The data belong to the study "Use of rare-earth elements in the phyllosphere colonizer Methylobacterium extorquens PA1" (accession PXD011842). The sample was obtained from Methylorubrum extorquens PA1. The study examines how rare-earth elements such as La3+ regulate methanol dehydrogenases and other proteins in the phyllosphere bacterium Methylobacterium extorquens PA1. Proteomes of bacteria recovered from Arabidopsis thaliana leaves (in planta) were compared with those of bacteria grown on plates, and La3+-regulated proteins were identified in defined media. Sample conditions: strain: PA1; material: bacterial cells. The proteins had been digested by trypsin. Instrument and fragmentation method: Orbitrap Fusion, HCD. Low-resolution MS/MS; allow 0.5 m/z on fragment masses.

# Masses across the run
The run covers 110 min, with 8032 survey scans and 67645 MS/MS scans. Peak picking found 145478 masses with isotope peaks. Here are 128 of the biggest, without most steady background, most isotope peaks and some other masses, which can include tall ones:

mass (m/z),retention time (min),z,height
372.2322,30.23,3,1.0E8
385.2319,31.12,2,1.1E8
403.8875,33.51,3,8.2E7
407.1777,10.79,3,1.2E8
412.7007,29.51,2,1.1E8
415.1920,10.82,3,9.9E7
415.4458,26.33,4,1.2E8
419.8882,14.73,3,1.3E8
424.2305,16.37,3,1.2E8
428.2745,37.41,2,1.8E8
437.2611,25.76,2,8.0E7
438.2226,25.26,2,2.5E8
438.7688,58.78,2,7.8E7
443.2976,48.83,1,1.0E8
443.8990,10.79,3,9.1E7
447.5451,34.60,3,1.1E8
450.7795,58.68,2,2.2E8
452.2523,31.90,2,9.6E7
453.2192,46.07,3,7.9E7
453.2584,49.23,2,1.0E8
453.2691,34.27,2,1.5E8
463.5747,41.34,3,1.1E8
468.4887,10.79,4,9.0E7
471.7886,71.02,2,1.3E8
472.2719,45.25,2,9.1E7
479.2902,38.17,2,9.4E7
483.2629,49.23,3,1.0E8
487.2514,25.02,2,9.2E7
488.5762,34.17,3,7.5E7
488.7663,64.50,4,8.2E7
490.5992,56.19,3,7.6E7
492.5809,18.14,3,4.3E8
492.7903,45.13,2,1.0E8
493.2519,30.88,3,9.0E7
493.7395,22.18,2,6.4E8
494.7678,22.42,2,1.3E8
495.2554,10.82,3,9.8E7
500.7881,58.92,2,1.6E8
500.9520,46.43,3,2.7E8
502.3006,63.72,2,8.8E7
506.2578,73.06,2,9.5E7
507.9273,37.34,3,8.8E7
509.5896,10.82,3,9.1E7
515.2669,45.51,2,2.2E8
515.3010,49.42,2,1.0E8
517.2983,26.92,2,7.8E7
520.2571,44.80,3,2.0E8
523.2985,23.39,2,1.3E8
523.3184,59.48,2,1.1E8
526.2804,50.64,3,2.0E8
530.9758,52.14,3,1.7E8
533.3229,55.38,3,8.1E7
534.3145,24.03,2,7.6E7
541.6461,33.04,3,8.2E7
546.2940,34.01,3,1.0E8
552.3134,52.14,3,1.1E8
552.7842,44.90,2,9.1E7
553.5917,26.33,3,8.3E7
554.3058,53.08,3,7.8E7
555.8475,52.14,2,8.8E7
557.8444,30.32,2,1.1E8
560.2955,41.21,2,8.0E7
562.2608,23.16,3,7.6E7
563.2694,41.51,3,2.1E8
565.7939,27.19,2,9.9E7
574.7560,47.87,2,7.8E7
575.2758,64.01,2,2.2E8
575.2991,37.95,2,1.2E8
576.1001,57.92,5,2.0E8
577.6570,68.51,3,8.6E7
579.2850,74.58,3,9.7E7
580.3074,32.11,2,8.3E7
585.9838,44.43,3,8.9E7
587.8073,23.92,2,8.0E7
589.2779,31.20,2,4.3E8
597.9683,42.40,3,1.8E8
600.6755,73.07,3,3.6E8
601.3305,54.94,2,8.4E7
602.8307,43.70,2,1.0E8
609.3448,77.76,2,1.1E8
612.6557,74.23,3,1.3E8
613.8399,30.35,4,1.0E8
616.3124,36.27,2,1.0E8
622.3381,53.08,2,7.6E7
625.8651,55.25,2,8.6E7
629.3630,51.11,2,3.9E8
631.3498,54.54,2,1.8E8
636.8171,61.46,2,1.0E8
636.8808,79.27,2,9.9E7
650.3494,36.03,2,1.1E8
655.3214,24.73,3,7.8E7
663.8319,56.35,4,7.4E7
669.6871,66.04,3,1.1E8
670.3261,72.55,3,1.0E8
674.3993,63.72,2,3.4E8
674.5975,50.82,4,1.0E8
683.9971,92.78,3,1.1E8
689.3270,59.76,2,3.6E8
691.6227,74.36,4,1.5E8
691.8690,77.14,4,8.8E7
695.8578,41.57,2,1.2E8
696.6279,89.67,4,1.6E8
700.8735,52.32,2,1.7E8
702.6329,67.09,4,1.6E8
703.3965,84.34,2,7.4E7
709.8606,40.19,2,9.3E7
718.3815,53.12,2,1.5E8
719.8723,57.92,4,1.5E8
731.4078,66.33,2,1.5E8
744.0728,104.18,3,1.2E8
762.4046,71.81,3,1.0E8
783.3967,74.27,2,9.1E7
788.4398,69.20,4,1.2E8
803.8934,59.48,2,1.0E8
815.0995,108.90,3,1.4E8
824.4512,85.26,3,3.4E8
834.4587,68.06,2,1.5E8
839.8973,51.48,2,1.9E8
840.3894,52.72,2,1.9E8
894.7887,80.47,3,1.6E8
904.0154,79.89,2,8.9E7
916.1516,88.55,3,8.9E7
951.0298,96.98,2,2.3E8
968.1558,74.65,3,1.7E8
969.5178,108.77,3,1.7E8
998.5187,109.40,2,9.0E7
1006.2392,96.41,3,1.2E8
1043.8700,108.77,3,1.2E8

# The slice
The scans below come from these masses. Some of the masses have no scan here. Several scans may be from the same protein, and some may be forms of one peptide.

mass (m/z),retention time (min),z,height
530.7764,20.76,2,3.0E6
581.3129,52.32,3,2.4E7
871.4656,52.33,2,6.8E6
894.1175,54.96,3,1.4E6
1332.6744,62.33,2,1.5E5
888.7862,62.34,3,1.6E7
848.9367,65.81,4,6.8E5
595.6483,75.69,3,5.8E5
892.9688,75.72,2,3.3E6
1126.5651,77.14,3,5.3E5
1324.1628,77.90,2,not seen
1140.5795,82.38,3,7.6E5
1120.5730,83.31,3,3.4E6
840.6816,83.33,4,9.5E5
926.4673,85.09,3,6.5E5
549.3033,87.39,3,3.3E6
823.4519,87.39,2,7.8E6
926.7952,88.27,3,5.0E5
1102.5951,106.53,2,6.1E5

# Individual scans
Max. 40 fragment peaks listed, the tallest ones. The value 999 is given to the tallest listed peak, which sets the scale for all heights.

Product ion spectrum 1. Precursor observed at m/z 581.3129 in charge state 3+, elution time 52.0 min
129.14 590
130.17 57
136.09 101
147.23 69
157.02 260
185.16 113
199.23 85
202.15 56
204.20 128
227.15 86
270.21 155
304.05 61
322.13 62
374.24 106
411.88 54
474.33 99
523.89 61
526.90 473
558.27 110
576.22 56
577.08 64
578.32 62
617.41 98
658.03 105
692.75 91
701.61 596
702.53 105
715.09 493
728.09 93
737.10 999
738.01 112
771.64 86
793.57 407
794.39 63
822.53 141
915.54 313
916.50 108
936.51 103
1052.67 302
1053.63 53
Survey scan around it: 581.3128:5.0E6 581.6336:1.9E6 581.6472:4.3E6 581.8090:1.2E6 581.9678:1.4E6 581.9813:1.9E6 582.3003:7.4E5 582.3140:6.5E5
Interpreted peaks: y1+ at 147.23; y2+ at 204.20; y4+ at 374.24; y6+ at 617.41; y9+ at 915.54; y10+ at 1052.67; y10++ at 526.90; y11++ at 576.22; y12++ at 658.03; y13++ at 701.61; y14++ at 737.10; y15++ at 793.57; b2+ at 157.02; b3+ at 270.21; y14-H2O++ at 728.09; a2+ or y1-H2O+ at 129.14; imm. Y at 136.09; y9+ isotope at 916.50; y10+ isotope at 1053.63
Top candidate: GVIASYVHGQINEGLGK - 99%
From: Elongation factor Ts (tsf, A9W4G4, Methylorubrum extorquens)

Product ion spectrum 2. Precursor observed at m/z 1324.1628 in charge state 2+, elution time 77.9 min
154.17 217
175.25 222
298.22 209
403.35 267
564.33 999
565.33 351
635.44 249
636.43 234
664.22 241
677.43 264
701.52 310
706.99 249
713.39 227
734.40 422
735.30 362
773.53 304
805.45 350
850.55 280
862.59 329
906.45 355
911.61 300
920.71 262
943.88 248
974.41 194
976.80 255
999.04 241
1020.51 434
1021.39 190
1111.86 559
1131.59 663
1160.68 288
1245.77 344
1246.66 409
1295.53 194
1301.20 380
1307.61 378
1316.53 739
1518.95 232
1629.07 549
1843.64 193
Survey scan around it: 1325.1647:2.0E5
Interpreted peaks: y1+ at 175.25; y3+ at 403.35; y6+ at 701.52; y12+ at 1245.77; b5+ at 564.33; b7+ at 734.40; b8+ at 805.45; b9+ at 906.45; b10+ at 1020.51; y17-H2O++ at 862.59; a6+ at 635.44; b5+ isotope at 565.33; b10+ isotope at 1021.39
Top candidate: (-17.03)-QIAMHVAATNPTALDASGVDQAVVER - 90%
From: Elongation factor Ts (tsf, A9W4G4, Methylorubrum extorquens)

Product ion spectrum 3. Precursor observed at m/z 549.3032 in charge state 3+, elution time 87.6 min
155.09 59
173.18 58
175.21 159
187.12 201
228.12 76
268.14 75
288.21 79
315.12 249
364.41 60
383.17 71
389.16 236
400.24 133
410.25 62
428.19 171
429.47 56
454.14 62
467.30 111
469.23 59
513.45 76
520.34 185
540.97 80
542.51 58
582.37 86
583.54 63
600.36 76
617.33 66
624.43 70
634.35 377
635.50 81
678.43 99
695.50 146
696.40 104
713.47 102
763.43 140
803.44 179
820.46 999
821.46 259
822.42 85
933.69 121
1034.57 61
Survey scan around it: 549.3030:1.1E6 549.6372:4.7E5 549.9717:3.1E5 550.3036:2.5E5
Interpreted peaks: y1+ at 175.21; y2+ at 288.21; y3+ at 389.16; y4+ at 520.34; y5+ at 634.35; y6+ at 763.43; y7+ at 820.46; y8++ at 467.30; y9+ at 1034.57; b3+ at 315.12; b4+ at 428.19; b7+ at 713.47; y5-NH3+ at 617.33; y7-NH3+ at 803.44; b4-H2O+ at 410.25; b7-H2O+ at 695.50; a2+ at 173.18; a4+ at 400.24; a5+ at 513.45; y5+ isotope at 635.50; y7+ isotope at 821.46
Top candidate: LSNLIATIGENMTLR - 99%
From: Elongation factor Ts (tsf, A9W4G4, Methylorubrum extorquens)

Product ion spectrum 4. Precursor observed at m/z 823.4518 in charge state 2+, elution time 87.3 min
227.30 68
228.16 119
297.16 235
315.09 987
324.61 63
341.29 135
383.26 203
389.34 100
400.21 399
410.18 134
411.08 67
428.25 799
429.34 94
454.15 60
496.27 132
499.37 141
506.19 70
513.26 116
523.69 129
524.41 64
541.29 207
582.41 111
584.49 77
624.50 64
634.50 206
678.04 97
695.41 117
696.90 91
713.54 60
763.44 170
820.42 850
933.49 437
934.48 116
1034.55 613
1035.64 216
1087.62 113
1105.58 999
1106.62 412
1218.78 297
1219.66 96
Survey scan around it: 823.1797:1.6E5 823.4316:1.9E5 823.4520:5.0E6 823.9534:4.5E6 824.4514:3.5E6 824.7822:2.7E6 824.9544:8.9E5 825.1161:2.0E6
The same neutral mass as scan 3, at another charge and at about the same time. The peaks in common include that scan's b3+, b4+, b7+, y3+, y5+, y6+, y7+ and y9+.
Interpreted peaks: y3+ at 389.34; y5+ at 634.50; y6+ at 763.44; y7+ at 820.42; y8+ at 933.49; y9+ at 1034.55; y10+ at 1105.58; y11+ at 1218.78; b3+ at 315.09; b4+ at 428.25; b5+ at 541.29; b7+ at 713.54; y10-H2O+ at 1087.62; b3-H2O+ at 297.16; b4-H2O+ at 410.18; b5-NH3+ at 524.41; b7-H2O+ at 695.41; a4+ at 400.21; a5+ at 513.26; a6+ at 584.49; b4+ isotope at 429.34; y8+ isotope at 934.48; y9+ isotope at 1035.64; y10+ isotope at 1106.62; y11+ isotope at 1219.66
Top candidate: LSNLIATIGENMTLR - 99%
From: Elongation factor Ts (tsf, A9W4G4, Methylorubrum extorquens)

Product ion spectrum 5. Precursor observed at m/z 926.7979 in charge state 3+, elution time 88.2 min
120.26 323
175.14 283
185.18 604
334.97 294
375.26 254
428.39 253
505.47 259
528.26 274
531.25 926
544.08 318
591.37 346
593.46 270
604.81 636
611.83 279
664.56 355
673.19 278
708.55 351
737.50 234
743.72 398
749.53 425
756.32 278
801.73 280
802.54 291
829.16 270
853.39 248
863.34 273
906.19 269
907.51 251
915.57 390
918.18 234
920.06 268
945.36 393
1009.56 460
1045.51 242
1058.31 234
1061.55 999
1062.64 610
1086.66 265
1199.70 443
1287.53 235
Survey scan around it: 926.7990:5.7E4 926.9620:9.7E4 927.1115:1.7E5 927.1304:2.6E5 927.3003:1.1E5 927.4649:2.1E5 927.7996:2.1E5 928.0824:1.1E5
Interpreted peaks: y8+ at 907.51; y10+ at 1061.55; y10++ at 531.25; b2+ at 185.18; b11+ at 1086.66; b12+ at 1199.70; b13++ at 664.56; y7-H2O+ at 802.54; imm. F at 120.26; y10+ isotope at 1062.64
Top candidate: LALN(+0.98)TDGTLEGLQAATFPGSSETVQEK - 50%
From: Elongation factor Ts (tsf, A9W4G4, Methylorubrum extorquens), if the peptide is right

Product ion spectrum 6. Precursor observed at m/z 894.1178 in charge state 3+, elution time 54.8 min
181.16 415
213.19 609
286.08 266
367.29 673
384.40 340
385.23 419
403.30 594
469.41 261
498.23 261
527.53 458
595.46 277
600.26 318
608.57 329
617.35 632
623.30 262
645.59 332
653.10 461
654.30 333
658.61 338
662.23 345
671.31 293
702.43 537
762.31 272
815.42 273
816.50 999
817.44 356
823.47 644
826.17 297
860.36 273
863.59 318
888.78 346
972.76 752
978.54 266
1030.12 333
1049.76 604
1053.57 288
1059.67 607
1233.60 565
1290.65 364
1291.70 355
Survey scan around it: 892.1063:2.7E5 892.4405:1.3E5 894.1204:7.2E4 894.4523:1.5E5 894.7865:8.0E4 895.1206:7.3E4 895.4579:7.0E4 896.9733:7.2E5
Interpreted peaks: y3+ at 403.30; y7+ at 816.50; y9+ at 972.76; y10+ at 1059.67; y12++ at 623.30; b7++ at 384.40; b10+ at 1053.57; b10++ at 527.53; b13++ at 662.23; y2-H2O+ at 286.08; b13-H2O++ at 653.10; y13-H2O++ or y13-NH3++ at 671.31; y7+ isotope at 817.44
Top candidate: QIAM(+15.99)HVAATNPTALDASGVDQAVVER - 90%
From: Elongation factor Ts (tsf, A9W4G4, Methylorubrum extorquens)

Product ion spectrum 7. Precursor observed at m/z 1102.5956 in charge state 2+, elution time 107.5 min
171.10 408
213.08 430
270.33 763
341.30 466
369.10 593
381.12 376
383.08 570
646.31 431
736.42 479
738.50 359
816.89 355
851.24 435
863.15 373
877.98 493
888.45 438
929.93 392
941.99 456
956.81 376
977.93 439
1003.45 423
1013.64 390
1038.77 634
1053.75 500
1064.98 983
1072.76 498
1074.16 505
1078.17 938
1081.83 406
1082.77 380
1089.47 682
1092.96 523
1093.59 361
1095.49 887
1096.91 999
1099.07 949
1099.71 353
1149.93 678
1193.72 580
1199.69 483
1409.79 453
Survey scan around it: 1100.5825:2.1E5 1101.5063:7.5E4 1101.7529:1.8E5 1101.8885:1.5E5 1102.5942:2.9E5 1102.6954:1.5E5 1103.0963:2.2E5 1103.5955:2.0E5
Interpreted peaks: y6+ at 646.31; y11+ at 1193.72; y13+ at 1409.79; b2+ at 171.10; b3+ at 270.33; precursor-H2O++ at 1093.59
Top candidate: IGVLVALESEGDVEFLSTLGR - 90%
From: Elongation factor Ts (tsf, A9W4G4, Methylorubrum extorquens)

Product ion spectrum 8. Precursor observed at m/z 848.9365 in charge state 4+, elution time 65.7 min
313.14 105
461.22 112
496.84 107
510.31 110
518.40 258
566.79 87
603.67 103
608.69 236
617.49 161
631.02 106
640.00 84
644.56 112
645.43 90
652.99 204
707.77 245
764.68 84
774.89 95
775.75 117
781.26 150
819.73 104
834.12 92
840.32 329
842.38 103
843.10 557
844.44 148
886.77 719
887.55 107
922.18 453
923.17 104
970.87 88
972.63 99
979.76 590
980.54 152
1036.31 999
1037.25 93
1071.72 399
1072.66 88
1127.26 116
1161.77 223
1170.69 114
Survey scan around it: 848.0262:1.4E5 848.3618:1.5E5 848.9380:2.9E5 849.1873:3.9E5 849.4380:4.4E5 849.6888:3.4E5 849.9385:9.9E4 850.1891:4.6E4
Interpreted peaks: y15++ at 843.10; y16++ at 886.77; y17++ at 922.18; y18++ at 979.76; y19++ at 1036.31; y20++ at 1071.72; y22++ at 1170.69; b3+ at 313.14; y22-H2O++ at 1161.77; precursor-H2O++++ at 844.44
Top candidate: QIAM(+15.99)HVAATNPTALDASGVDQAVVERESNILR - 90%
From: Elongation factor Ts (tsf, A9W4G4, Methylorubrum extorquens)

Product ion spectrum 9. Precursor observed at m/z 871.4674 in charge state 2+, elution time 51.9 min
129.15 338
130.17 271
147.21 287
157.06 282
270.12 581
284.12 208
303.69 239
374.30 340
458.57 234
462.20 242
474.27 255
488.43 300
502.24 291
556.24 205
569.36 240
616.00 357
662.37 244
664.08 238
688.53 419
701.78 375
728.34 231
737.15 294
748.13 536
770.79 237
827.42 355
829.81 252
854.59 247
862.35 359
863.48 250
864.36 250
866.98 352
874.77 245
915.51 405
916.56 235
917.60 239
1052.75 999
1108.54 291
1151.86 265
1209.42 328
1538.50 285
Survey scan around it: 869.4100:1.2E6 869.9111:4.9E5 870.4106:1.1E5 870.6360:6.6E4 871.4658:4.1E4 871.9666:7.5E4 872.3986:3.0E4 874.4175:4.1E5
The same neutral mass as scan 1, at another charge and at about the same time. The peaks in common include that scan's b2+, b3+, y1+, y4+, y9+, y10+, y13++ and y14++.
Interpreted peaks: y1+ at 147.21; y4+ at 374.30; y9+ at 915.51; y9++ at 458.57; y10+ at 1052.75; y11+ at 1151.86; y13++ at 701.78; y14++ at 737.15; b2+ at 157.06; b3+ at 270.12; b8+ at 827.42; b11-NH3+ at 1108.54; a2+ at 129.15; a7+ at 662.37; precursor-H2O++ at 862.35; y9+ isotope at 916.56
Top candidate: GVIASYVHGQINEGLGK - 99%
From: Elongation factor Ts (tsf, A9W4G4, Methylorubrum extorquens)

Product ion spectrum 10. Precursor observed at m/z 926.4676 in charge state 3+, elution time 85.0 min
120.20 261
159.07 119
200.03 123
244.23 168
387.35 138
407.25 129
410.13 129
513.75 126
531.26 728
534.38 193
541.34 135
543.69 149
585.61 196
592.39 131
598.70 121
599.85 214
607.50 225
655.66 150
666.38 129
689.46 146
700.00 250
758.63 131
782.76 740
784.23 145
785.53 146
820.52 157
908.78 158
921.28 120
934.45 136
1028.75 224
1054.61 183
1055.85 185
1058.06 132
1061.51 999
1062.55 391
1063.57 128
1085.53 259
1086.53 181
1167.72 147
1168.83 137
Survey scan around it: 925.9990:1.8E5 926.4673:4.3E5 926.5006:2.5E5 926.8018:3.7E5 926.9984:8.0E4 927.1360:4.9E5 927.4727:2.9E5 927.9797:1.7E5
Interpreted peaks: y7+ at 820.52; y10+ at 1061.51; y10++ at 531.26; b10+ at 1028.75; b11+ at 1085.53; b16++ at 785.53; imm. F at 120.20; y10+ isotope at 1062.55; b11+ isotope at 1086.53
Top candidate: LALNTDGTLEGLQAATFPGSSETVQEK - 60%
From: Elongation factor Ts (tsf, A9W4G4, Methylorubrum extorquens), if the peptide is right

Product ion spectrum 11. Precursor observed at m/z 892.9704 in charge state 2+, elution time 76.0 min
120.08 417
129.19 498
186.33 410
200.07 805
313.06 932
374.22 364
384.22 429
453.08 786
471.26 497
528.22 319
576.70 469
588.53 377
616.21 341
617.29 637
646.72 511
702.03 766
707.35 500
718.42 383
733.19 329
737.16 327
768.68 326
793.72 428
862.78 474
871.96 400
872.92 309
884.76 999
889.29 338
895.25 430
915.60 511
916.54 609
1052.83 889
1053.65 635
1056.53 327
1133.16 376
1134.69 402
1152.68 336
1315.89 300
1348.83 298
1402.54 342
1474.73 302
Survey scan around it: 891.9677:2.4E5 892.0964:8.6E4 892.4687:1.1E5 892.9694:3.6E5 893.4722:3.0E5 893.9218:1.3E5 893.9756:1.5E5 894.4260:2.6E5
Against scan 9, this peptide measures about 43.01 Da heavier. Recurring here: scan 9's y4+, y9+ and y14++. Shifted by that mass: that scan's b2+ to 200.07, b3+ to 313.06.
Interpreted peaks: y4+ at 374.22; y6+ at 617.29; y9+ at 915.60; y14++ at 737.16; y15++ at 793.72; b2+ at 200.07; b3+ at 313.06; b4+ at 384.22; b5+ at 471.26; b10++ at 528.22; y1-H2O+ at 129.19; b6-H2O+ at 616.21
Top candidate: (+43.01)-GVIASYVHGQINEGLGK - 85%
From: Elongation factor Ts (tsf, A9W4G4, Methylorubrum extorquens)

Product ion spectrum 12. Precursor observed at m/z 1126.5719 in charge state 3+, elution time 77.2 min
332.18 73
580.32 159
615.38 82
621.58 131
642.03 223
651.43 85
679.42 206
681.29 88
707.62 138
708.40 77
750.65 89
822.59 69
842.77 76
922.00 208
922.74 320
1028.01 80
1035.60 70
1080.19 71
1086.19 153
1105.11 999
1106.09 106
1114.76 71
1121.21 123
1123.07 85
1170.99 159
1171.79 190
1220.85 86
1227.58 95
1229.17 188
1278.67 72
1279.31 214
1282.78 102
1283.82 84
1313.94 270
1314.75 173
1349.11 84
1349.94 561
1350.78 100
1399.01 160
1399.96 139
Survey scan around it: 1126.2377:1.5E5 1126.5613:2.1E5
Interpreted peaks: y12++ at 707.62; y15++ at 842.77; y17++ at 922.00; y17+++ at 615.38; y22++ at 1170.99; y24++ at 1278.67; y25++ at 1313.94; y26++ at 1349.94; y27++ at 1399.01; b8+ at 822.59; b23-H2O++ at 1123.07
Top candidate: QIAMHVAATN(+0.98)PTALDASGVDQAVVERESNILR - 30%; Q(+0.98)IAMHVAATNPTALDASGVDQAVVERESNILR - 15%; QIAMHVAATNPTALDASGVDQAVVERESN(+0.98)ILR - 10%
Localization is not certain.
From: Elongation factor Ts (tsf, A9W4G4, Methylorubrum extorquens), if the peptide is right

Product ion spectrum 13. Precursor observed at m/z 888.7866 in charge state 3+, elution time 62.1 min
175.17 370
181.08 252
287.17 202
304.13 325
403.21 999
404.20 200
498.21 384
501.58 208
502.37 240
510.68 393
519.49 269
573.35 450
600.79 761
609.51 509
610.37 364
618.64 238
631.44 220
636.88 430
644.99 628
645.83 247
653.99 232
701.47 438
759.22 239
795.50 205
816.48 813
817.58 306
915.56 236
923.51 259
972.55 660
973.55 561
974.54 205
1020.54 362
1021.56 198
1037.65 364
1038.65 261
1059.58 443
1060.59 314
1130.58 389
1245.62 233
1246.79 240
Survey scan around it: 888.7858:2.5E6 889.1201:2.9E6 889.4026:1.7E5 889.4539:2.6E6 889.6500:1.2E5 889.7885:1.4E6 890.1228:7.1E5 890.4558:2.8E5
Compared with scan 6, the neutral mass is about 15.99 Da lighter. Recurring here: scan 6's y3+, y7+, y9+ and y10+. Shifted by that mass, divided by the ion's charge: scan 6's b10+ to 1037.65, b10++ to 519.49, b13++ to 653.99.
Interpreted peaks: y1+ at 175.17; y2+ at 304.13; y3+ at 403.21; y4+ at 502.37; y5+ at 573.35; y6+ at 701.47; y7+ at 816.48; y8+ at 915.56; y9+ at 972.55; y10+ at 1059.58; y11+ at 1130.58; y12+ at 1245.62; b9+ at 923.51; b10+ at 1037.65; b10++ at 519.49; b12++ at 618.64; b13++ at 653.99; b10-NH3+ at 1020.54; b13-H2O++ at 644.99; y2-NH3+ or y5++ at 287.17; b15-H2O++ or b15-NH3++ at 759.22; y3+ isotope at 404.20; y7+ isotope at 817.58; b10-NH3+ isotope at 1021.56; b10+ isotope at 1038.65; y10+ isotope at 1060.59
Top candidate: QIAMHVAATNPTALDASGVDQAVVER - 99%
From: Elongation factor Ts (tsf, A9W4G4, Methylorubrum extorquens)

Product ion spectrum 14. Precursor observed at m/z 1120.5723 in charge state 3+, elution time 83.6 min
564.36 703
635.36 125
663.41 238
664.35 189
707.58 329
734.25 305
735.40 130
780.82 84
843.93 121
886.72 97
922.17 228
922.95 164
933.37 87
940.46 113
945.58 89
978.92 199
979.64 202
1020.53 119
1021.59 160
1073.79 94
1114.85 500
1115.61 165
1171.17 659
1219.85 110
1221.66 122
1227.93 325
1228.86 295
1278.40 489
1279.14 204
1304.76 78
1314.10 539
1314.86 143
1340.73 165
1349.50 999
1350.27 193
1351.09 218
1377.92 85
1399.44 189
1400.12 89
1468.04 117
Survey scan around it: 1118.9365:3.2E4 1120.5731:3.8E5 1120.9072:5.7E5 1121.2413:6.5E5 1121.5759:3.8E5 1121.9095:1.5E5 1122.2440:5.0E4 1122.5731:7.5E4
Relative to scan 2, the neutral mass is about 712.38 Da heavier. Shared peaks include that scan's b5+, b7+ and b10+.
Interpreted peaks: y12++ at 707.58; y16++ at 886.72; y17++ at 922.17; y18++ at 979.64; y22+++ at 780.82; y23++ at 1227.93; y24++ at 1278.40; y25++ at 1314.10; y26++ at 1349.50; b5+ at 564.36; b6+ at 663.41; b7+ at 734.25; b10+ at 1020.53; b22++ at 1073.79; y25-H2O++ at 1304.76; a6+ at 635.36; precursor-H2O+++ at 1114.85; b7+ isotope at 735.40
Top candidate: (-17.03)-QIAMHVAATNPTALDASGVDQAVVERESNILR - 90%
From: Elongation factor Ts (tsf, A9W4G4, Methylorubrum extorquens)

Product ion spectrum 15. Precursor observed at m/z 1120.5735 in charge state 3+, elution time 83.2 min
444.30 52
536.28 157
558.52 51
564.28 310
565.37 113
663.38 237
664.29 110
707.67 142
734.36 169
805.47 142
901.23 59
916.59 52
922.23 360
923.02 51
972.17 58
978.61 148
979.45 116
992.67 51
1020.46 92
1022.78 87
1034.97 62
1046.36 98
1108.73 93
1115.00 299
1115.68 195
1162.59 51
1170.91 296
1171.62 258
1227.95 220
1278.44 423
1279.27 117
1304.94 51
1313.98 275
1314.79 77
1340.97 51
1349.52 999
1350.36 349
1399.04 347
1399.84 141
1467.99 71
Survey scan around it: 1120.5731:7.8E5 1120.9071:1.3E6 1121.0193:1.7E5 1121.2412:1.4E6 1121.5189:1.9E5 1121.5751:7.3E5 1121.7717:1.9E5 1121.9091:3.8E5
Same precursor as scan 14 and at about the same time. The peaks in common include scan 14's b7+, b10+, y12++, y17++, y23++, y24++, y25++ and y26++.
Interpreted peaks: y7++ at 444.30; y9+ at 1115.68; y9++ at 558.52; y12++ at 707.67; y17++ at 922.23; y22++ at 1170.91; y23++ at 1227.95; y24++ at 1278.44; y25++ at 1313.98; y26++ at 1349.52; y27++ at 1399.04; y28+++ at 978.61; b5+ at 564.28; b6+ at 663.38; b7+ at 734.36; b8+ at 805.47; b10+ at 1020.46; b19++ at 916.59; y25-H2O++ at 1304.94; a5+ at 536.28; b5+ isotope at 565.37; b6+ isotope at 664.29
Top candidate: (-17.03)-QIAMHVAATNPTALDASGVDQAVVERESNILR - 90%
From: Elongation factor Ts (tsf, A9W4G4, Methylorubrum extorquens)

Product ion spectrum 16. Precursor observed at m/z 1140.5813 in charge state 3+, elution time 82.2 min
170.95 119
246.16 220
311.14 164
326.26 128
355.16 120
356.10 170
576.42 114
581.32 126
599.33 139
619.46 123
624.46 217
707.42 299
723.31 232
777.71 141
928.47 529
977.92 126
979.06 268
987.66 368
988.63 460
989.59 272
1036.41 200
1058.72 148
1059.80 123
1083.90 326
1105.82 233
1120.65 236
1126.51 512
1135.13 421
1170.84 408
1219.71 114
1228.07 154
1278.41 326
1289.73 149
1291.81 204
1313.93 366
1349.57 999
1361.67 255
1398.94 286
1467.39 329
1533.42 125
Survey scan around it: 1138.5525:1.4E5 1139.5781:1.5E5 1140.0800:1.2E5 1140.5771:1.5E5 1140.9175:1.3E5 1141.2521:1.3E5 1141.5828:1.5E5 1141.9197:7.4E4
Interpreted peaks: y12++ at 707.42; y19++ at 1036.41; y22++ at 1170.84; y23++ at 1228.07; y25++ at 1313.93; y27++ at 1398.94; y28++ at 1467.39; y31+++ at 1083.90; b3+ at 356.10; b6+ at 723.31; b13+ at 1349.57; y24++ or b12+ at 1278.41
Top candidate: (+43.01)-QIAMHVAATNPTALDASGVDQAVVERESNILR - 30%
From: Elongation factor Ts (tsf, A9W4G4, Methylorubrum extorquens), if the peptide is right

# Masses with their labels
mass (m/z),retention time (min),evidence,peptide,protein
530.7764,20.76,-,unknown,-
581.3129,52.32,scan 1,GVIASYVHGQINEGLGK,tsf
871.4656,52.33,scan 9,GVIASYVHGQINEGLGK,tsf
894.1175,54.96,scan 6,QIAM(+15.99)HVAATNPTALDASGVDQAVVER,tsf
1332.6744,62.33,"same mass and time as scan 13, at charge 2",QIAMHVAATNPTALDASGVDQAVVER,tsf
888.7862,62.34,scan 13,QIAMHVAATNPTALDASGVDQAVVER,tsf
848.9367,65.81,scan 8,QIAM(+15.99)HVAATNPTALDASGVDQAVVERESNILR,tsf
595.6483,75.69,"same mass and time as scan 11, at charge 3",(+43.01)-GVIASYVHGQINEGLGK,tsf
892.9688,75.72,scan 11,(+43.01)-GVIASYVHGQINEGLGK,tsf
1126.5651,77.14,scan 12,QIAMHVAATN(+0.98)PTALDASGVDQAVVERESNILR (only a guess),"tsf, if the peptide is right"
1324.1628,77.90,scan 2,(-17.03)-QIAMHVAATNPTALDASGVDQAVVER,tsf
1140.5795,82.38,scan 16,(+43.01)-QIAMHVAATNPTALDASGVDQAVVERESNILR (only a guess),"tsf, if the peptide is right"
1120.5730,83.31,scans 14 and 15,(-17.03)-QIAMHVAATNPTALDASGVDQAVVERESNILR,tsf
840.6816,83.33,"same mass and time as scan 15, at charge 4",(-17.03)-QIAMHVAATNPTALDASGVDQAVVERESNILR,tsf
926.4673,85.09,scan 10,LALNTDGTLEGLQAATFPGSSETVQEK (uncertain),"tsf, if the peptide is right"
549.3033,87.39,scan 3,LSNLIATIGENMTLR,tsf
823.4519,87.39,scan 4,LSNLIATIGENMTLR,tsf
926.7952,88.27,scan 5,LALN(+0.98)TDGTLEGLQAATFPGSSETVQEK (only a guess),"tsf, if the peptide is right"
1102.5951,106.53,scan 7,IGVLVALESEGDVEFLSTLGR,tsf

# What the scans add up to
- Scans 1, 2, 3, 4, 6, 7, 8, 9, 11, 13, 14 and 15: 5 peptides of Elongation factor Ts (tsf, A9W4G4, Methylorubrum extorquens). These scans cover residues 126-140 and 150-219 of its 306 residues. Scans 5, 10, 12 and 16 may belong here too.